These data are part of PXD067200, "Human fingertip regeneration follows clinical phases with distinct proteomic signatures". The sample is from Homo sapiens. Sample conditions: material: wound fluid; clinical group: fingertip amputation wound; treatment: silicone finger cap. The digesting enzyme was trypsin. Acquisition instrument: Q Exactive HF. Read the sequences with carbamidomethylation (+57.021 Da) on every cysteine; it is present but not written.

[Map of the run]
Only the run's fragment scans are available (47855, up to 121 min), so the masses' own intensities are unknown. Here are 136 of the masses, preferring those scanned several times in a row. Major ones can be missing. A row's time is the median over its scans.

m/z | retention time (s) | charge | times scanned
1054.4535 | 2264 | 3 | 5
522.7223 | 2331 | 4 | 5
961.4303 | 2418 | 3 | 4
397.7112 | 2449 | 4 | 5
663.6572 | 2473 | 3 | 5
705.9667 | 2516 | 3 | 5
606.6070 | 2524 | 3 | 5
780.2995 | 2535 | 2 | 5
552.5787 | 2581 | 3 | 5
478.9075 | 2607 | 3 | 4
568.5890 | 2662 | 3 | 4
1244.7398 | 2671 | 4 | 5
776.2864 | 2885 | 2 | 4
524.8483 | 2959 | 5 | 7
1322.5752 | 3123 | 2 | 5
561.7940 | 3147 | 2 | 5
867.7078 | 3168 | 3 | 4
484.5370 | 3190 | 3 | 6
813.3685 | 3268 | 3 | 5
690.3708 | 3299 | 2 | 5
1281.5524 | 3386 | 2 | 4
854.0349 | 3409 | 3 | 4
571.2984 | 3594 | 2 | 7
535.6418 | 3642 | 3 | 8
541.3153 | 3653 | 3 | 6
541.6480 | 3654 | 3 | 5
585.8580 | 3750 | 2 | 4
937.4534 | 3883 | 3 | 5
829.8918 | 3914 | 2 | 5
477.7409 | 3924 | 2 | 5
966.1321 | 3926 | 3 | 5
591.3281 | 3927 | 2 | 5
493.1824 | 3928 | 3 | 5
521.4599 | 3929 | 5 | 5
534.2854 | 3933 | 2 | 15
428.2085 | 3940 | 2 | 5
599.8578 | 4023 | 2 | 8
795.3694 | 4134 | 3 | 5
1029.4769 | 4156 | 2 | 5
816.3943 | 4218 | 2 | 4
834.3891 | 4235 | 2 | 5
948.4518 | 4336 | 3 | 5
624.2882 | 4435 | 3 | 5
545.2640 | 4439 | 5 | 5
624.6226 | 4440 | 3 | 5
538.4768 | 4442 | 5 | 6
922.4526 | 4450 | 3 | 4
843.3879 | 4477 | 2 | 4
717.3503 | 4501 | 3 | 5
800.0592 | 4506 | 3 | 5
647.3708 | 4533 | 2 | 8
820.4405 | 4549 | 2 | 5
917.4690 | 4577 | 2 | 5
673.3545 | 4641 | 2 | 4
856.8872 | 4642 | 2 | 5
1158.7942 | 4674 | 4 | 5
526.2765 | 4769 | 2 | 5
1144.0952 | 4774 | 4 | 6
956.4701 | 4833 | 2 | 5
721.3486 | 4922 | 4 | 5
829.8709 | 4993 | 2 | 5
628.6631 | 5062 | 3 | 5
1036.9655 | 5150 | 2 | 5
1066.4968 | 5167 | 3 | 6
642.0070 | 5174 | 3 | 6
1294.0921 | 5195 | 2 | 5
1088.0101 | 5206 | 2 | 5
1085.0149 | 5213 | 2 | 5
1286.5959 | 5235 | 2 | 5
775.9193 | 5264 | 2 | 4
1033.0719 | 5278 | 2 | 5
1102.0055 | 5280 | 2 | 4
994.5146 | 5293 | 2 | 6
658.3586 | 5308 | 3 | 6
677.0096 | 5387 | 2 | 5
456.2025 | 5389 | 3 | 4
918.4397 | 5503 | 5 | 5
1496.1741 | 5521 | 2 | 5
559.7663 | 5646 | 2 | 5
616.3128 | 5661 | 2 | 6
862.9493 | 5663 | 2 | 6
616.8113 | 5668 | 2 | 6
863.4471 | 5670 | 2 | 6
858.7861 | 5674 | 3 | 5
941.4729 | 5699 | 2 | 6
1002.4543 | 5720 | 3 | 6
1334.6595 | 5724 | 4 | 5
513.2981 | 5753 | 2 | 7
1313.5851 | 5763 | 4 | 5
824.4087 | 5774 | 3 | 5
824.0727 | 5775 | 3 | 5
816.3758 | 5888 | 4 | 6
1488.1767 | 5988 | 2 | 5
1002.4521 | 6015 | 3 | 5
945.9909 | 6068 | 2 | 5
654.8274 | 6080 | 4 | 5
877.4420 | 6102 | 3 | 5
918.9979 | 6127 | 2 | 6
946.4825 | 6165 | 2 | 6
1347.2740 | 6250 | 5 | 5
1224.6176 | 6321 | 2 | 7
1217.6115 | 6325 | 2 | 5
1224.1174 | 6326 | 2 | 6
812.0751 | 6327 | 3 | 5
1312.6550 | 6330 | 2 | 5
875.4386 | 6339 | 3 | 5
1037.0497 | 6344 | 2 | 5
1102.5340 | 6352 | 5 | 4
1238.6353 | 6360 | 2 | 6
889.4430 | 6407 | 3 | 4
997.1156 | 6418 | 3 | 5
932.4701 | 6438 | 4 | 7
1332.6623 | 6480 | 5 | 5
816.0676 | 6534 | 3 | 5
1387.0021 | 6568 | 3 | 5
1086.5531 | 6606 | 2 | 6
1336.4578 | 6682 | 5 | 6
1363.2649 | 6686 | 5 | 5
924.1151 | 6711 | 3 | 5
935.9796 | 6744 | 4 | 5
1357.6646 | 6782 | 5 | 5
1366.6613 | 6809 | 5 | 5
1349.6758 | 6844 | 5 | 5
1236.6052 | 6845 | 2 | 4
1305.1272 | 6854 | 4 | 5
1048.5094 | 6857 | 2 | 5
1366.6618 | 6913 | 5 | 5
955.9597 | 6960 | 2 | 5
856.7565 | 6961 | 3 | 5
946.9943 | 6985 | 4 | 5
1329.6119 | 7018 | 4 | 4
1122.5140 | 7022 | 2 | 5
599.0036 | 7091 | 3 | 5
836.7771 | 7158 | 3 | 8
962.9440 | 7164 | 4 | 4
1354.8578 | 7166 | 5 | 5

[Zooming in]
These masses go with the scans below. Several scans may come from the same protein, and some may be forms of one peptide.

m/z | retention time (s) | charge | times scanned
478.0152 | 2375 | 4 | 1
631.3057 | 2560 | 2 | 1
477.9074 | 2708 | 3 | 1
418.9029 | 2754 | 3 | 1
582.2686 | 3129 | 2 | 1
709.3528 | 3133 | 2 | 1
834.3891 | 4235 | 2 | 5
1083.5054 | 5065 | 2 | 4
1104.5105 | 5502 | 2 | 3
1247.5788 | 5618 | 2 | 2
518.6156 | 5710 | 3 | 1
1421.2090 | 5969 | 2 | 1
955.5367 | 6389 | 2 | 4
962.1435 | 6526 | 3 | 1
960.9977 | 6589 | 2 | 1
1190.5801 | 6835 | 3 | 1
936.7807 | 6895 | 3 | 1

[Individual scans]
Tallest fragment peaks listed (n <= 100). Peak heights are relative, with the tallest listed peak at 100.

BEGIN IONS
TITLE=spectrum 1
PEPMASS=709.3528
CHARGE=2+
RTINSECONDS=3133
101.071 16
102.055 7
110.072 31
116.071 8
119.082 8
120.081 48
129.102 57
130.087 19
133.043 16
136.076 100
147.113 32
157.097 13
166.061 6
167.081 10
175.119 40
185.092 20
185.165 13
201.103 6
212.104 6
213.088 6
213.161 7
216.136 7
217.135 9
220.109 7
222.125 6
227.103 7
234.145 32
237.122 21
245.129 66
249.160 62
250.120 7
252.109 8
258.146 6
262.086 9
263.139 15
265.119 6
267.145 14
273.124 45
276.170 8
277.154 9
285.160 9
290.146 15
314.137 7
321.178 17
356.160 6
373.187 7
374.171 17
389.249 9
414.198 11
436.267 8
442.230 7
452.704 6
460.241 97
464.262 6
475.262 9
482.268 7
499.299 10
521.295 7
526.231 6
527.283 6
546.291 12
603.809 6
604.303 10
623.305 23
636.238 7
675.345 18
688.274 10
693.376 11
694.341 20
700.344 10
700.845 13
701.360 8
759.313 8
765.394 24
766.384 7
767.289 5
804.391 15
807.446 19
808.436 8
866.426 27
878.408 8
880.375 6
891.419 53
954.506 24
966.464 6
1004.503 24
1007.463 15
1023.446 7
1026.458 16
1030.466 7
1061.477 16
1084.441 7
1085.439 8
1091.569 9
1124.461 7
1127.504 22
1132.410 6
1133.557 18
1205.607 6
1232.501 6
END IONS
Candidate: [+27.9949]-KQELSEAEQATR, unlikely; K[+27.9949]QELSEAEQATR, unlikely
Positional isomers that this scan does not fully resolve.
Source protein: Complement C3 (C3, P01024), if the peptide is right
Peak identities (best match):
- immonium Q, 101.071
- immonium E, 102.055
- a1, 129.102
- b1, 157.097
- y1, 175.119
- b2-H2O, 267.145
- y2, 276.170
- b2, 285.160
- b3, 414.198
- y4, 475.262
- b4, 527.283
- y5, 604.303
- y6, 675.345
- parent-H2O^2, 700.344
- parent-NH3^2, 700.845
- y7, 804.391
- y8, 891.419
- y9, 1004.503
- y10, 1133.557

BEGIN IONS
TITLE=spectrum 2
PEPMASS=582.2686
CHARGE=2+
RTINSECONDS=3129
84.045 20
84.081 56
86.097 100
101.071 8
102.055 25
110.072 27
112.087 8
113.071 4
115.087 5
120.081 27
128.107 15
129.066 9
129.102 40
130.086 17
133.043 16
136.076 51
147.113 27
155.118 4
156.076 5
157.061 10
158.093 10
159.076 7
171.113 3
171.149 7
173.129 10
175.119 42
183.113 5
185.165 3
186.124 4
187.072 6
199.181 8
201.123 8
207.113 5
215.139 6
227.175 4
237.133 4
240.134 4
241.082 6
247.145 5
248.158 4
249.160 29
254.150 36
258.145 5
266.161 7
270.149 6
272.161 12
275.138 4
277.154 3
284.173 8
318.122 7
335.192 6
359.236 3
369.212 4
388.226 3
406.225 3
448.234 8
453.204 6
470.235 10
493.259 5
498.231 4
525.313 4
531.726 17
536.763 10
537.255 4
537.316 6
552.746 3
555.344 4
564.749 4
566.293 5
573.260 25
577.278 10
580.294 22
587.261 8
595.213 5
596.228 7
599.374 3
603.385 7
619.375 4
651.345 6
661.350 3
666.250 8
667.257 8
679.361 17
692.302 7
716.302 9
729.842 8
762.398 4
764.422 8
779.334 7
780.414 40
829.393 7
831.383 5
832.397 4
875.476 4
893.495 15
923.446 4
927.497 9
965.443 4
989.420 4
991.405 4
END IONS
Candidate: [+42.0106]-LCRDELCR, possible
Source protein: Complement C3 (C3, P01024), if the peptide is right
Peak identities:
- immonium E-H2O, 84.045
- immonium L/I, 86.097
- immonium E, 102.055
- immonium R-NH3, 112.087
- a1, 128.107
- immonium C(cam), 133.043
- y1-NH3, 158.093
- y1, 175.119
- y2-NH3, 318.122
- y3, 448.234
- parent-H2O^2, 573.260
- y4, 577.278
- b4, 587.261
- y5, 692.302
- b5, 716.302
- b6, 829.393
- y6-NH3, 831.383
- b7, 989.420
- y7-NH3, 991.405

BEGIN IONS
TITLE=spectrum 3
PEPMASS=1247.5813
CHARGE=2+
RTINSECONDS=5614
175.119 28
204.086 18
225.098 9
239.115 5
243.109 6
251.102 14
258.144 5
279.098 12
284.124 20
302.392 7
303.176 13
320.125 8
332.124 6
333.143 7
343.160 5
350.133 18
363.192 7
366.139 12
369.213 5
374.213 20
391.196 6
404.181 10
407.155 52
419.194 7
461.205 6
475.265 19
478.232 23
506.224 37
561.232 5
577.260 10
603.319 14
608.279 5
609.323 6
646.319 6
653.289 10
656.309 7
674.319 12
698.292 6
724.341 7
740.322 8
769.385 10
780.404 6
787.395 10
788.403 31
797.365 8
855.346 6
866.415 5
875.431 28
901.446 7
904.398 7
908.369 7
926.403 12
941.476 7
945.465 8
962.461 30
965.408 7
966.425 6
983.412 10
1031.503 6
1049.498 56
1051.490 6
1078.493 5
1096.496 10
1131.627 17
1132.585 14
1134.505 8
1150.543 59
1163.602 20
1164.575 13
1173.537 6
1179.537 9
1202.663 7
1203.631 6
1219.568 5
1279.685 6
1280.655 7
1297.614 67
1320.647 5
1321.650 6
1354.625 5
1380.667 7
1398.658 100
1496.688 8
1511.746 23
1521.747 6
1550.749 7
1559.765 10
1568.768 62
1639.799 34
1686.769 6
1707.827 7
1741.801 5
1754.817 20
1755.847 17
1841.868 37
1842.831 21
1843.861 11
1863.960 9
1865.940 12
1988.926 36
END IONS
Candidate: DYAGVFSDAGLTFTSSSGQQTAQR, confident
Source protein: Complement C3 (C3, P01024)
Peak identities:
- y1, 175.119
- a2, 251.102
- b2, 279.098
- y2, 303.176
- b3-H2O, 332.124
- b3, 350.133
- y3, 374.213
- int YAGV, 391.196
- b4, 407.155
- y4, 475.265
- a5, 478.232
- b5, 506.224
- y5, 603.319
- b6, 653.289
- b7, 740.322
- y7, 788.403
- b8, 855.346
- y8, 875.431
- b9-H2O, 908.369
- b9, 926.403
- y9, 962.461
- b10-H2O, 965.408
- b10, 983.412
- y10, 1049.498
- b11-H2O, 1078.493
- b11, 1096.496
- y11, 1150.543
- b12-H2O, 1179.537
- y12, 1297.614
- y13-H2O, 1380.667
- y13, 1398.658
- y14, 1511.746
- y15-H2O, 1550.749
- y15, 1568.768
- y16, 1639.799
- y17, 1754.817
- y18, 1841.868
- y19, 1988.926

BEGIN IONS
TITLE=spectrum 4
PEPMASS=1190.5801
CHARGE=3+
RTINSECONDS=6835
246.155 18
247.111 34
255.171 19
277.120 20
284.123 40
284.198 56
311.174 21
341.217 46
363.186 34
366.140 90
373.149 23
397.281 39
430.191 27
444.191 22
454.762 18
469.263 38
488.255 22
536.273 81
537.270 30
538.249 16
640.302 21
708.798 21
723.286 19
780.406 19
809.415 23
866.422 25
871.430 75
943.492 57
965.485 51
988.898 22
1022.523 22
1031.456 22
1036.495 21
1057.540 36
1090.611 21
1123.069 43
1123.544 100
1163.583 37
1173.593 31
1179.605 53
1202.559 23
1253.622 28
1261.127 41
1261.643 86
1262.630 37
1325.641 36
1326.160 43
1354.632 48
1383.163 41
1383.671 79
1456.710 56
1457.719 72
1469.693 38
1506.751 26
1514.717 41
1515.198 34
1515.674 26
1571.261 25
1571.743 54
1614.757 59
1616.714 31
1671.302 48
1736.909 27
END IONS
Candidate: unidentified

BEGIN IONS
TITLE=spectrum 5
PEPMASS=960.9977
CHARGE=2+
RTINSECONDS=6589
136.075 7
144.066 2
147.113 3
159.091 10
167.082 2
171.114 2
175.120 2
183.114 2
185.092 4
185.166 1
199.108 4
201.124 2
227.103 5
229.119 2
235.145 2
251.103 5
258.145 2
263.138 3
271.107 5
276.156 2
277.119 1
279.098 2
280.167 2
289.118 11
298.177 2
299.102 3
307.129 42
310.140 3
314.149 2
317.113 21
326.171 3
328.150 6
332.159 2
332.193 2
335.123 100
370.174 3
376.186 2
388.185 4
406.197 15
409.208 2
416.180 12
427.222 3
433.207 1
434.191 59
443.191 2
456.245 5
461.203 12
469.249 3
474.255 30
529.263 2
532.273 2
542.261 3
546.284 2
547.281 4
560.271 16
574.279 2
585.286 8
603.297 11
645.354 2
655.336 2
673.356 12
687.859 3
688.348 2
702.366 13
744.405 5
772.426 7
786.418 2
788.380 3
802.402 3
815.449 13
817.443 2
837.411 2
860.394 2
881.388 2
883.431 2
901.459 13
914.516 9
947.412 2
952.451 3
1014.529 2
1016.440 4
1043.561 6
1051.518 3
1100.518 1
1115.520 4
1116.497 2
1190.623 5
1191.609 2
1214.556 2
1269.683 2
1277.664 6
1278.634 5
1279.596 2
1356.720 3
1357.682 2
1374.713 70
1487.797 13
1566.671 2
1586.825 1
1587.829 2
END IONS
Candidate: [+42.0106]-EYVLPSFEVIVEPTEK, likely
Source protein: Complement C3 (C3, P01024), if the peptide is right
Peak identities:
- immonium Y, 136.075
- a1, 144.066
- y1, 147.113
- int PS-H2O, 167.082
- int PT-CO, 171.114
- int PS, 185.092
- int PT, 199.108
- int EV-CO, 201.124
- int EP, 227.103
- int EV, 229.119
- int YV-CO, 235.145
- y2-H2O, 258.145
- int YV, 263.138
- y2, 276.156
- int FE, 277.119
- int LPS-H2O, 280.167
- int LPS, 298.177
- a2, 307.129
- int EPT-H2O, 310.140
- int PSF-H2O, 314.149
- b2-H2O, 317.113
- int VEP, 326.171
- int EPT, 328.150
- int PSF, 332.159
- b2, 335.123
- int FEV, 376.186
- a3, 406.197
- b3-H2O, 416.180
- b3, 434.191
- y4-H2O, 456.245
- int PSFE, 461.203
- y4, 474.255
- b4-H2O, 529.263
- int PSFEV, 560.271
- y5-H2O, 585.286
- y5, 603.297
- int PSFEVI, 673.356
- y12^2, 687.859
- y6, 702.366
- y13^2, 744.405
- y7, 815.449
- y8, 914.516
- y9, 1043.561
- y10, 1190.623
- y11, 1277.664
- y12-NH3, 1357.682
- y12, 1374.713
- y13, 1487.797

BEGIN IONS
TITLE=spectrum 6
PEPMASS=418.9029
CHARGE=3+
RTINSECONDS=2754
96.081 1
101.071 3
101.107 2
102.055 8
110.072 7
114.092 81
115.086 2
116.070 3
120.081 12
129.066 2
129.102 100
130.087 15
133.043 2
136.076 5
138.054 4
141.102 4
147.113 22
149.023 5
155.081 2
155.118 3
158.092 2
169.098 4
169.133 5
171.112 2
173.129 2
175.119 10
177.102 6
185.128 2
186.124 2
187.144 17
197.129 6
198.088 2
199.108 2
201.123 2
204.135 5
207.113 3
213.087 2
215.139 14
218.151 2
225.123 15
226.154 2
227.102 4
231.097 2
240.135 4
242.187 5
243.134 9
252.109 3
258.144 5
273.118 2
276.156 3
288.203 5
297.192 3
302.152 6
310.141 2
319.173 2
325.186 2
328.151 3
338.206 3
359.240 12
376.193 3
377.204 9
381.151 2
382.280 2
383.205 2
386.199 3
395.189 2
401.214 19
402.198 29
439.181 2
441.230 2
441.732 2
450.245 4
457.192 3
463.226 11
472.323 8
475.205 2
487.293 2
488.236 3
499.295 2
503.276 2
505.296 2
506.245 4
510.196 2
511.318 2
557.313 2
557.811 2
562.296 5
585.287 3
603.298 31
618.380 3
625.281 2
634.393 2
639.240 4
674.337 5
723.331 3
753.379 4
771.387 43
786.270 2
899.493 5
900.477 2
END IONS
Candidate: [+42.0106]-VTIKPAPETEK, probable
Source protein: Complement C3 (C3, P01024)
Peak identities:
- immonium K, 101.107
- immonium E, 102.055
- a1, 114.092
- y1-H2O, 129.102
- y1-NH3, 130.087
- int PA-CO, 141.102
- y1, 147.113
- int PA, 169.098
- int PE-CO, 199.108
- int ET-H2O, 213.087
- a2, 215.139
- b2-H2O, 225.123
- int KP, 226.154
- int PE, 227.102
- int ET, 231.097
- int IK, 242.187
- b2, 243.134
- y2-H2O, 258.144
- y2, 276.156
- int KPA, 297.192
- y5^2, 302.152
- int PET-H2O, 310.141
- int PET, 328.151
- b3-H2O, 338.206
- y3, 377.204
- y7^2, 386.199
- int PAPE, 395.189
- y8-NH3^2, 441.732
- y8^2, 450.245
- int PETE, 457.192
- y4-H2O, 488.236
- y4, 506.245
- y10^2, 557.313
- y10^2 isotope, 557.811
- y5-H2O, 585.287
- y5, 603.298
- int PAPETE, 625.281
- b6-H2O, 634.393
- y6, 674.337
- y7-H2O, 753.379
- y7, 771.387
- y8, 899.493

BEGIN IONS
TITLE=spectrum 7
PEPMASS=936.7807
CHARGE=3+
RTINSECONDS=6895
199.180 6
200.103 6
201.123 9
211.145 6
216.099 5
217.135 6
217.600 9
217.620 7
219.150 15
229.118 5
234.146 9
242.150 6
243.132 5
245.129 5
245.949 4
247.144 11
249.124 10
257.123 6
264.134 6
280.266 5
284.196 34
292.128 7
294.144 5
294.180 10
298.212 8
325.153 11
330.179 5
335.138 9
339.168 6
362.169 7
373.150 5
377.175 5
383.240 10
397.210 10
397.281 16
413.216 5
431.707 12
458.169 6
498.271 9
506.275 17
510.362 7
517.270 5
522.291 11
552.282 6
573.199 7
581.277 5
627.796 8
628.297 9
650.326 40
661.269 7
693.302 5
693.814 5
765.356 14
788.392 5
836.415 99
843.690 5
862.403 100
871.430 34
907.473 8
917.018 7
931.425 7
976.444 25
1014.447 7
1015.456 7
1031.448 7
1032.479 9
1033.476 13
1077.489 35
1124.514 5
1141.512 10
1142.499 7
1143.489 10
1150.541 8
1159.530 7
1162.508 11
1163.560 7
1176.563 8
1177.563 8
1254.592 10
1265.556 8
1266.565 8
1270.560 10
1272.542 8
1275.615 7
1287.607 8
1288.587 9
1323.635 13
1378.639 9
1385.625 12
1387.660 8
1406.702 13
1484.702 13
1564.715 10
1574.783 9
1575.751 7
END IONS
Candidate: [+43.0058]-YFKPGM[+15.9949]PFDLMVFVTNPDGSPAYR, unlikely; YFK[+43.0058]PGM[+15.9949]PFDLMVFVTNPDGSPAYR, unlikely; [+43.0058]-YFKP[+15.9949]GMPFDLMVFVTNPDGSPAYR, unlikely
Positional isomers that this scan does not fully resolve.
Source protein: Complement C3 (C3, P01024), if the peptide is right
Peak identities (best match):
- y4-NH3^2, 245.129
- y8^2, 431.707
- y4, 506.275
- b10^2, 628.297
- y6, 650.326
- int PGM[+15.9949]PFD, 661.269
- b11^2, 693.814
- y7, 765.356
- y8, 862.403
- y9, 976.444
- y10, 1077.489
- b9, 1142.499
- y11-NH3, 1159.530
- y11, 1176.563
- y11 isotope, 1177.563
- y12, 1323.635

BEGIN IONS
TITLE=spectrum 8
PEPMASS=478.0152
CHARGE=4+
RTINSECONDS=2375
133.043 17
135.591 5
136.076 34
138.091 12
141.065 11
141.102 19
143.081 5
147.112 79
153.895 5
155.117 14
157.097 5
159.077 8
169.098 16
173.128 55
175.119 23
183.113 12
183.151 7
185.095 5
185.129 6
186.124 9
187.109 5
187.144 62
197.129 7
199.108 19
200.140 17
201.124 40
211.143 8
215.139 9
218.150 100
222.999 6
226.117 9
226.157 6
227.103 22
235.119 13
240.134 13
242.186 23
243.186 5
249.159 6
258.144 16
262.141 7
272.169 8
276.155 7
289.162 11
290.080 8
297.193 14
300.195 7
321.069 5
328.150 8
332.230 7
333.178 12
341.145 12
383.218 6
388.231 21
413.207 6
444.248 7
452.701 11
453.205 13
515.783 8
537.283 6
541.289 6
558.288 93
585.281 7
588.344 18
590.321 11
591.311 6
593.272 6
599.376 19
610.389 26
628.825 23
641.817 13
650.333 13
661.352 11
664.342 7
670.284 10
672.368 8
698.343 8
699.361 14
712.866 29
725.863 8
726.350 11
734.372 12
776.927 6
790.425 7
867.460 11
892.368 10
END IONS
Candidate: VTIKPAPETEKR[+0.9840]PQDAK, probable
Source protein: Complement C3 (C3, P01024)
Peak identities:
- y1, 147.112
- a2, 173.128
- b2-H2O, 183.113
- y2-H2O, 200.140
- b2, 201.124
- y2, 218.150
- int KPA, 297.193
- int PET, 328.150
- y3, 333.178
- int PQD, 341.145
- y9^2, 537.283
- y5, 558.288
- b6, 610.389
- y11-NH3^2, 641.817
- y11^2, 650.333
- y6-NH3, 698.343
- y13-NH3^2, 725.863
- y13^2, 734.372

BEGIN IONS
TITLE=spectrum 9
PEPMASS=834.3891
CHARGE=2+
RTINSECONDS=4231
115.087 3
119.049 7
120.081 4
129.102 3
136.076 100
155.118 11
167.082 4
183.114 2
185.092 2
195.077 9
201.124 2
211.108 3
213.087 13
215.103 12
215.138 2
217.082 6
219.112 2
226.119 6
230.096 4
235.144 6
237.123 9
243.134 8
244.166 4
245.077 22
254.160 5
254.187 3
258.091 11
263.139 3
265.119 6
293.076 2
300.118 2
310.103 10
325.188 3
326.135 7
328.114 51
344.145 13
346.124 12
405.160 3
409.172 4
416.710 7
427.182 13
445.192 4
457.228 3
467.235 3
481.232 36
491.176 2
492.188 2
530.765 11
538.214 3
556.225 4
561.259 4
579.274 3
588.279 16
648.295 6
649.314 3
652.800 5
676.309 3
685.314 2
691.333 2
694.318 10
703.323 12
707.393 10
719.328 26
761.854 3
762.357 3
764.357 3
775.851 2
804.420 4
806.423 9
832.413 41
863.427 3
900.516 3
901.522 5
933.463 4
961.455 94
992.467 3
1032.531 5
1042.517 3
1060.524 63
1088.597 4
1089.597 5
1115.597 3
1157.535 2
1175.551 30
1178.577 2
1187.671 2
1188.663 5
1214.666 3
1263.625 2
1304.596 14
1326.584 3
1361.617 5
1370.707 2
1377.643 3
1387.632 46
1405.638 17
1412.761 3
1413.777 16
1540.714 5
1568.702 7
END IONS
Candidate: unassigned

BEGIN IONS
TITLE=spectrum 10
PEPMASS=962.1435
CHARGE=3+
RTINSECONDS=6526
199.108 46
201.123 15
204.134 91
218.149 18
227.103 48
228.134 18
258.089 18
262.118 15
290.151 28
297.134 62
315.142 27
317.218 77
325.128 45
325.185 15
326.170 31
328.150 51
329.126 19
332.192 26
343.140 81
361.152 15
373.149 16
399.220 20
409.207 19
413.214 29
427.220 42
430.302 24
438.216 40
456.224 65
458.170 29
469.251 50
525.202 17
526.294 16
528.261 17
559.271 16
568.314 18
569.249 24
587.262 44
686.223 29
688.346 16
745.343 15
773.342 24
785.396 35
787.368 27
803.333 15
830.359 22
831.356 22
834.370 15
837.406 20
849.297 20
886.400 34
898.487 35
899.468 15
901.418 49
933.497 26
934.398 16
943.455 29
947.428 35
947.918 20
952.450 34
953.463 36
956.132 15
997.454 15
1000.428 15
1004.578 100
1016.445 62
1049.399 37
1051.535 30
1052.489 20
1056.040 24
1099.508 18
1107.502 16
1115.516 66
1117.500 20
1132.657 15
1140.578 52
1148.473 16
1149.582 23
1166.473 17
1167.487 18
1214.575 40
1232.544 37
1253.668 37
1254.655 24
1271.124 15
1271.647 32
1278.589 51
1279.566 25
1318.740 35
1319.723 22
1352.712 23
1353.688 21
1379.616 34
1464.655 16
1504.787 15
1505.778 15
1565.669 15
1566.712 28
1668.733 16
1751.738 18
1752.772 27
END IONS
Candidate: [+43.0058]-HYLMWGLSSDFWGEKPNLSYIIGK, unlikely
Source protein: Complement C3 (C3, P01024), if the peptide is right
Peak identities:
- y2, 204.134
- y3, 317.218
- y6-NH3^2, 332.192
- y4, 430.302
- b6, 831.356
- parent-H2O^3, 956.132
- y9, 1004.578
- y19^2, 1056.040
- y10, 1132.657
- y20-NH3^2, 1140.578
- y22^2, 1271.124
- y12, 1318.740
- y13, 1504.787
- y13 isotope, 1505.778
- b12, 1566.712
- b14, 1752.772

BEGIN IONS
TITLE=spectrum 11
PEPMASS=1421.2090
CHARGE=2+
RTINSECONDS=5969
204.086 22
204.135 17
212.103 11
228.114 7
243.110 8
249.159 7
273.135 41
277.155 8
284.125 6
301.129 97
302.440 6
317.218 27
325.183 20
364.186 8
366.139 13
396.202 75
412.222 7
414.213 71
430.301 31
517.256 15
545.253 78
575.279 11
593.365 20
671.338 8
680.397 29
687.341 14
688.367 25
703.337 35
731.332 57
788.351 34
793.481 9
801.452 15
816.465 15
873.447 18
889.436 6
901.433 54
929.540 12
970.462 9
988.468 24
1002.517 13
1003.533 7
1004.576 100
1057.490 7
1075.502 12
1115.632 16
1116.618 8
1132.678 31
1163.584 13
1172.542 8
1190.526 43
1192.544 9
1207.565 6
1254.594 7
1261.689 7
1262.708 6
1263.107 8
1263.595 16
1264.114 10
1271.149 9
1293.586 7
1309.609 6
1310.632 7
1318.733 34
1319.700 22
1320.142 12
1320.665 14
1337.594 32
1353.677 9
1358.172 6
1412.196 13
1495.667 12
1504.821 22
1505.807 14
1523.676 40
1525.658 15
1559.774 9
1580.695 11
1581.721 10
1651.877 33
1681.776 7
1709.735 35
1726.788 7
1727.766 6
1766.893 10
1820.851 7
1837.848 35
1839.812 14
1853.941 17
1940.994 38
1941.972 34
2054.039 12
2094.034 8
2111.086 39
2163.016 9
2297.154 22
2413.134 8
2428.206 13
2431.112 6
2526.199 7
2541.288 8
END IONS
Candidate: HYLMWGLSSDFWGEKPNLSYIIGK, confident
Source protein: Complement C3 (C3, P01024)
Peak identities:
- y2, 204.135
- int PN, 212.103
- int YL-CO, 249.159
- a2, 273.135
- int YL, 277.155
- b2, 301.129
- y3, 317.218
- int LSY, 364.186
- b3-H2O, 396.202
- b3, 414.213
- y4, 430.301
- a4, 517.256
- b4, 545.253
- int PNLSY, 575.279
- y5, 593.365
- y6, 680.397
- int PNLSYI, 688.367
- a5, 703.337
- b5, 731.332
- b6, 788.351
- y7, 793.481
- a7, 873.447
- b7, 901.433
- b8-H2O, 970.462
- b8, 988.468
- y9, 1004.576
- b9-H2O, 1057.490
- b9, 1075.502
- y10-NH3, 1115.632
- y10, 1132.678
- b10, 1190.526
- b21-NH3^2, 1254.594
- b21^2, 1263.107
- y22^2, 1271.149
- a11, 1309.609
- b22-H2O^2, 1310.632
- y12, 1318.733
- b11, 1337.594
- parent-H2O^2, 1412.196
- y13, 1504.821
- b12, 1523.676
- b13, 1580.695
- y14, 1651.877
- b14, 1709.735
- y15, 1766.893
- b15, 1837.848
- y16, 1853.941
- y18, 2054.039
- y19-NH3, 2094.034
- y19, 2111.086
- y20, 2297.154
- y21, 2428.206
- y22, 2541.288

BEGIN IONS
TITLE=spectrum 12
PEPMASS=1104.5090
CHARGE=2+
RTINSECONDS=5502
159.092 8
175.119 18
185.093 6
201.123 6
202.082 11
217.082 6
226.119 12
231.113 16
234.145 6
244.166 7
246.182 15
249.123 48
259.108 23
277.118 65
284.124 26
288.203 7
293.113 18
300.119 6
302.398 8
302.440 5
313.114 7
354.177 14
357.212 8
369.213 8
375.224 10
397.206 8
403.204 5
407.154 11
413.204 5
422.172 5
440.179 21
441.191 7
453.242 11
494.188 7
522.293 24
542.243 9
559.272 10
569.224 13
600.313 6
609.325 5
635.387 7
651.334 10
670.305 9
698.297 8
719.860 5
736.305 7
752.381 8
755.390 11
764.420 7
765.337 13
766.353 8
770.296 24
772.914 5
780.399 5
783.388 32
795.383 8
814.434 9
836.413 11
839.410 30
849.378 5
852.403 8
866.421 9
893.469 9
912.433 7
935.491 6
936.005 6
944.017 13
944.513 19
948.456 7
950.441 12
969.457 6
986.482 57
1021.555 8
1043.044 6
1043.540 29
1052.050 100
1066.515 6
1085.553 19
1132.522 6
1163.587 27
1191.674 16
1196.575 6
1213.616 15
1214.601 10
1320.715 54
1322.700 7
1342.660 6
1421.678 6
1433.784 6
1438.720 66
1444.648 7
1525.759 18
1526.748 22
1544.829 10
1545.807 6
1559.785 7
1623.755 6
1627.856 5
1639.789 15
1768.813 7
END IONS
Candidate: [+42.0106]-AYYENSPQQVFSTEFEVK, probable
Source protein: Complement C3 (C3, P01024)
Peak identities:
- y2, 246.182
- a2, 249.123
- b2-H2O, 259.108
- b2, 277.118
- int PQQ, 354.177
- y3-H2O, 357.212
- y3, 375.224
- int YEN, 407.154
- b3-H2O, 422.172
- b3, 440.179
- int PQQV, 453.242
- int YENS, 494.188
- y4, 522.293
- b4, 569.224
- int PQQVF, 600.313
- y5, 651.334
- y12^2, 719.860
- y6, 752.381
- b6, 770.296
- y7, 839.410
- y8-NH3, 969.457
- y8, 986.482
- y9, 1085.553
- y10-NH3, 1196.575
- y10, 1213.616
- y12-NH3, 1421.678
- y12, 1438.720
- y13, 1525.759
- y14, 1639.789
- y15, 1768.813

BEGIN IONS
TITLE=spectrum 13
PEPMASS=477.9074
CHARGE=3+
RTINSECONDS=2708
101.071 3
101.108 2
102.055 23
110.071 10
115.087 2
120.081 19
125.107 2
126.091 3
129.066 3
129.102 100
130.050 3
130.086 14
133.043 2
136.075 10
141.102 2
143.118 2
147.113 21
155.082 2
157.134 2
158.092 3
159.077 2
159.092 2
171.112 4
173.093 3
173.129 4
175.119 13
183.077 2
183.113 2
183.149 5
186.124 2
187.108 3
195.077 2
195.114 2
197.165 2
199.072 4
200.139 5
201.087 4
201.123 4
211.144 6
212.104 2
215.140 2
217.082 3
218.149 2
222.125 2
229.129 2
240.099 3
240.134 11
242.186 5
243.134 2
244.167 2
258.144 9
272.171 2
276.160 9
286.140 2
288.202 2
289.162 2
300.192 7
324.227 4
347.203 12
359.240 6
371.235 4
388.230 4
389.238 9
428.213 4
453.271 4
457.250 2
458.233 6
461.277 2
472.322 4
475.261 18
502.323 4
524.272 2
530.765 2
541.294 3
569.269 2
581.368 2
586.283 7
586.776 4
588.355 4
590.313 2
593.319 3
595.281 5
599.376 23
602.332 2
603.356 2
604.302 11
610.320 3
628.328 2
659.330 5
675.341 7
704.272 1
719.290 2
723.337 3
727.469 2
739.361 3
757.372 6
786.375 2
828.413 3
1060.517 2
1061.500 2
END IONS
Candidate: unassigned

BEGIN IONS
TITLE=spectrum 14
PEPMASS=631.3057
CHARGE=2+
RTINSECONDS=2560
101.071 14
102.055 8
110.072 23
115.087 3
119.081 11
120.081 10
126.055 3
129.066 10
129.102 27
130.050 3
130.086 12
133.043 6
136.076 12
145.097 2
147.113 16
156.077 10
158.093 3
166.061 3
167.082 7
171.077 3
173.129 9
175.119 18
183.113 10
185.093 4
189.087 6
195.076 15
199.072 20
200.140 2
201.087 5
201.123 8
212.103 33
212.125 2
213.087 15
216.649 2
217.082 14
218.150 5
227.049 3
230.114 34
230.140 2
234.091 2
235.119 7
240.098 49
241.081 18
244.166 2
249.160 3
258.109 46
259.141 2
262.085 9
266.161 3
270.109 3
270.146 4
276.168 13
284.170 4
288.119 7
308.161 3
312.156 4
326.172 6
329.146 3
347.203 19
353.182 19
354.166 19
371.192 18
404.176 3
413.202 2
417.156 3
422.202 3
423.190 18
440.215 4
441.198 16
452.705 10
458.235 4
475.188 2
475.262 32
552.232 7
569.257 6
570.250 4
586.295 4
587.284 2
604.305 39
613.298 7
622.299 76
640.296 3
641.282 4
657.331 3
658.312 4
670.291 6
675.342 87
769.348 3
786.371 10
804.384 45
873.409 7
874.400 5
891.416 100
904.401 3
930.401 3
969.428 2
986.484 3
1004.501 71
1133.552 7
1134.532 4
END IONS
Candidate: QELSEAEQATR, confident
Source protein: Complement C3 (C3, P01024)
Peak identities:
- a1, 101.071
- immonium E, 102.055
- y1-NH3, 158.093
- int LS-CO, 173.129
- y1, 175.119
- int LS-H2O, 183.113
- int SE-CO, 189.087
- int SE-H2O, 199.072
- int EA, 201.087
- int LS, 201.123
- int SE, 217.082
- a2, 230.114
- b2-H2O, 240.098
- b2-NH3, 241.081
- b2, 258.109
- y2-NH3, 259.141
- int SEA-H2O, 270.109
- y2, 276.168
- int SEA, 288.119
- int AEQ, 329.146
- y3, 347.203
- b3-H2O, 353.182
- b3-NH3, 354.166
- b3, 371.192
- b4-H2O, 440.215
- b4-NH3, 441.198
- y4-NH3, 458.235
- y4, 475.262
- b5-H2O, 569.257
- y5-H2O, 586.295
- y5-NH3, 587.284
- y5, 604.305
- parent-H2O^2, 622.299
- b6-H2O, 640.296
- b6-NH3, 641.282
- y6-H2O, 657.331
- y6, 675.342
- y7-H2O, 786.371
- y7, 804.384
- y8-H2O, 873.409
- y8, 891.416
- y9-H2O, 986.484
- y9, 1004.501
- y10, 1133.552

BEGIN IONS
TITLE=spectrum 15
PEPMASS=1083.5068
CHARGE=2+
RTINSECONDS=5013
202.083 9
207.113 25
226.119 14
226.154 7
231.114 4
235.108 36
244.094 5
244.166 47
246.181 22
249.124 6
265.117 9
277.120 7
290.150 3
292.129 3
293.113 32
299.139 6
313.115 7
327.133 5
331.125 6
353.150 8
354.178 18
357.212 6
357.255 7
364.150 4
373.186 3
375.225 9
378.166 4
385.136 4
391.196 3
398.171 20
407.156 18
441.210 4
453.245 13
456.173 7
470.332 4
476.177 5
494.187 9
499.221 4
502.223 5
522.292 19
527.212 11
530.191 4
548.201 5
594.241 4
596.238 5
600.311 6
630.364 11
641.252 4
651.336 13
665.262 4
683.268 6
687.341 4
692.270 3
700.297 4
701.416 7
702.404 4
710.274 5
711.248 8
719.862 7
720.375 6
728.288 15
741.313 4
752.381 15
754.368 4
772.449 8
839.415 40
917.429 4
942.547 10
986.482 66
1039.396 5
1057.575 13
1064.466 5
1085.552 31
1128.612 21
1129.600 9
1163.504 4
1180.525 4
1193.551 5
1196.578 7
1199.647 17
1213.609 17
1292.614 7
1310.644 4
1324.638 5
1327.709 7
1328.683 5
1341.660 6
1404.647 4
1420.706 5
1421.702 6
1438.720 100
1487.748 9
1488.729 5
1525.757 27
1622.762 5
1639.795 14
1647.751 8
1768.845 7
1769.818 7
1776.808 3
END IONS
Compared with scan 12, the neutral mass is about 42.00 Da lighter. The peaks in common include scan 12's y8, y9, y10, y12, y12^2, y13, y14 and y15. Shifted by that mass: that scan's b2 to 235.108, b3 to 398.171, b4 to 527.212, b6 to 728.288.
Candidate: AYYENSPQQVFSTEFEVK, confident
Source protein: Complement C3 (C3, P01024)
Peak identities:
- int NS, 202.083
- a2, 207.113
- int PQ, 226.119
- b2, 235.108
- int EN, 244.094
- y2, 246.181
- int EF-CO, 249.124
- int YE-CO, 265.117
- int EF, 277.120
- int YE, 293.113
- int YY-CO, 299.139
- int ENS-H2O, 313.115
- int YY, 327.133
- int ENS, 331.125
- int PQQ, 354.178
- y3-H2O, 357.212
- y3, 375.225
- int TEF, 378.166
- b3, 398.171
- int YEN, 407.156
- int SPQQ, 441.210
- int PQQV, 453.245
- int YYE, 456.173
- int YENS, 494.187
- a4, 499.221
- y4, 522.292
- b4, 527.212
- int PQQVF, 600.311
- b5, 641.252
- y5, 651.336
- int PQQVFS, 687.341
- a6, 700.297
- b6-H2O, 710.274
- y12^2, 719.862
- b6, 728.288
- y6, 752.381
- y13-H2O^2, 754.368
- y7, 839.415
- y8, 986.482
- y9, 1085.552
- b10-NH3, 1163.504
- b10, 1180.525
- y10-NH3, 1196.578
- y10, 1213.609
- y11-NH3, 1324.638
- y11, 1341.660
- y12-H2O, 1420.706
- y12-NH3, 1421.702
- y12, 1438.720
- y13, 1525.757
- y14-NH3, 1622.762
- y14, 1639.795
- y15, 1768.845

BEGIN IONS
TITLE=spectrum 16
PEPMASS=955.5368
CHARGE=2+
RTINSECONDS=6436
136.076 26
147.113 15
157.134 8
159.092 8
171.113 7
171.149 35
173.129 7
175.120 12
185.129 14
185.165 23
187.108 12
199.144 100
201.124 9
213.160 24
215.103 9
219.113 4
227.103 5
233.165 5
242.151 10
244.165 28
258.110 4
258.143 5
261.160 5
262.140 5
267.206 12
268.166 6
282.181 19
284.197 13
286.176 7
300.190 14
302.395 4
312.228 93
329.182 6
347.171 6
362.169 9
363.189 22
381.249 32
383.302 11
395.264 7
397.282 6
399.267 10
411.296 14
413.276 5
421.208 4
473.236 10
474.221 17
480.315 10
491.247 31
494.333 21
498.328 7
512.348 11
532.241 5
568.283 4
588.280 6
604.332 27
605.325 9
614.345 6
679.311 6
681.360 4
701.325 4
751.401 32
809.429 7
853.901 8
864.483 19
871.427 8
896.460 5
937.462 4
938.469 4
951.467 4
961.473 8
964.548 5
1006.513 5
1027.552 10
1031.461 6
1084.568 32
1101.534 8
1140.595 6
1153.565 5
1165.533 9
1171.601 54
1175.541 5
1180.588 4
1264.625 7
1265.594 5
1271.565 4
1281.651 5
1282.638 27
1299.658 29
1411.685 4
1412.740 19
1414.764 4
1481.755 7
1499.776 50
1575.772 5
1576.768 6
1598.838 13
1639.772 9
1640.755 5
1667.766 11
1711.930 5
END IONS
Candidate: VVLVSLQSGYLFIQTDK, confident
Source protein: Complement C3 (C3, P01024)
Peak identities:
- immonium Y, 136.076
- y1, 147.113
- a2, 171.149
- int SL-CO, 173.129
- int VL-CO, 185.165
- int VS, 187.108
- b2, 199.144
- int SL, 201.124
- int VL, 213.160
- int LF-CO, 233.165
- int LQ, 242.151
- int LF, 261.160
- y2, 262.140
- int LVS-H2O, 282.181
- int LVS, 300.190
- b3, 312.228
- int SLQ, 329.182
- y3, 363.189
- a4, 383.302
- b4, 411.296
- int LVSL, 413.276
- int SGYL, 421.208
- y4-H2O, 473.236
- y4-NH3, 474.221
- b5-H2O, 480.315
- y4, 491.247
- b5, 498.328
- y5, 604.332
- y6, 751.401
- y7, 864.483
- y8, 1027.552
- y9, 1084.568
- y10, 1171.601
- y11-H2O, 1281.651
- y11-NH3, 1282.638
- y11, 1299.658
- y12, 1412.740
- y13-H2O, 1481.755
- y13, 1499.776
- y14, 1598.838
- y15, 1711.930

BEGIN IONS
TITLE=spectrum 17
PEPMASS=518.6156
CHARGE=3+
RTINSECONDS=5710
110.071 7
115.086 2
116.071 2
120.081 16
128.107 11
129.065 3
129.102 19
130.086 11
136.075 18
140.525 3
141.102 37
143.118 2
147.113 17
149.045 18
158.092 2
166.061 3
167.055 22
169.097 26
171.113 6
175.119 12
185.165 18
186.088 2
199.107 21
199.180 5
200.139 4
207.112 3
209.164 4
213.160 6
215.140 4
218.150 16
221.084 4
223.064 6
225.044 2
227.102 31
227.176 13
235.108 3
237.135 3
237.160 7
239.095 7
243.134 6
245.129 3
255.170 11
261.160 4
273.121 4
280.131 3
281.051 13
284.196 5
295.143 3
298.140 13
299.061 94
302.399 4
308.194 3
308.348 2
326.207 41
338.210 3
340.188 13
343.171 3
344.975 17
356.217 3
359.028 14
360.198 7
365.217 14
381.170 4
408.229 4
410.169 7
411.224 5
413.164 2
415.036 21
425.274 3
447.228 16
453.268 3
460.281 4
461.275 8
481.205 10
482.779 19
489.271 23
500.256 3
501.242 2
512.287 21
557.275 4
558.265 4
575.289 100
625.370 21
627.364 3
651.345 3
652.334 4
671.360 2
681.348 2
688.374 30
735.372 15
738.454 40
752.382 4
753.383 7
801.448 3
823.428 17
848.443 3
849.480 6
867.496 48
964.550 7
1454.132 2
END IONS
Candidate: [+42.0106]-LVAYYTLIGASGQR, probable
Source protein: Complement C3 (C3, P01024)
Peak identities:
- a1, 128.107
- immonium Y, 136.075
- y1-NH3, 158.092
- y1, 175.119
- a2, 227.176
- b2-H2O, 237.160
- b2, 255.170
- int SGQ, 273.121
- int LIG, 284.196
- b3-H2O, 308.194
- b3, 326.207
- y3-NH3, 343.171
- y3, 360.198
- y4, 447.228
- a4, 461.275
- b4, 489.271
- y5-H2O, 500.256
- y5-NH3, 501.242
- y6-H2O, 557.275
- y6-NH3, 558.265
- y6, 575.289
- b5, 652.334
- y7, 688.374
- b6-H2O, 735.372
- b6, 753.383

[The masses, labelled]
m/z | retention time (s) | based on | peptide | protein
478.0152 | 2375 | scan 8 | VTIKPAPETEKR[+0.9840]PQDAK | C3
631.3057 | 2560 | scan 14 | QELSEAEQATR | C3
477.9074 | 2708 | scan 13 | unassigned | -
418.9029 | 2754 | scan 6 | [+42.0106]-VTIKPAPETEK | C3
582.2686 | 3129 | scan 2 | [+42.0106]-LCRDELCR (uncertain) | C3, if the peptide is right
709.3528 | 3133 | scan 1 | [+27.9949]-KQELSEAEQATR (only a guess) | C3, if the peptide is right
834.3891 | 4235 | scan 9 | unassigned | -
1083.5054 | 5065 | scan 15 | AYYENSPQQVFSTEFEVK | C3
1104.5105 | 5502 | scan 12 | [+42.0106]-AYYENSPQQVFSTEFEVK | C3
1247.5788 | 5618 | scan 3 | DYAGVFSDAGLTFTSSSGQQTAQR | C3
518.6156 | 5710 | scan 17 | [+42.0106]-LVAYYTLIGASGQR | C3
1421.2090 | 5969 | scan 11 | HYLMWGLSSDFWGEKPNLSYIIGK | C3
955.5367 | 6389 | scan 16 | VVLVSLQSGYLFIQTDK | C3
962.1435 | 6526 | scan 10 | [+43.0058]-HYLMWGLSSDFWGEKPNLSYIIGK (only a guess) | C3, if the peptide is right
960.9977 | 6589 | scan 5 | [+42.0106]-EYVLPSFEVIVEPTEK (uncertain) | C3, if the peptide is right
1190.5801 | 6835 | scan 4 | unassigned | -
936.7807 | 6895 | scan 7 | [+43.0058]-YFKPGM[+15.9949]PFDLMVFVTNPDGSPAYR (only a guess) | C3, if the peptide is right

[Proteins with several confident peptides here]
- Scans 3, 6, 8, 11, 12, 14, 15, 16 and 17: 8 peptides of Complement C3 (C3, P01024). These scans cover residues 120-136, 208-225, 429-439, 531-544, 634-657, 1365-1381 and 1601-1624 of its 1663 residues. Scans 1, 2, 5, 7 and 10 may belong here too.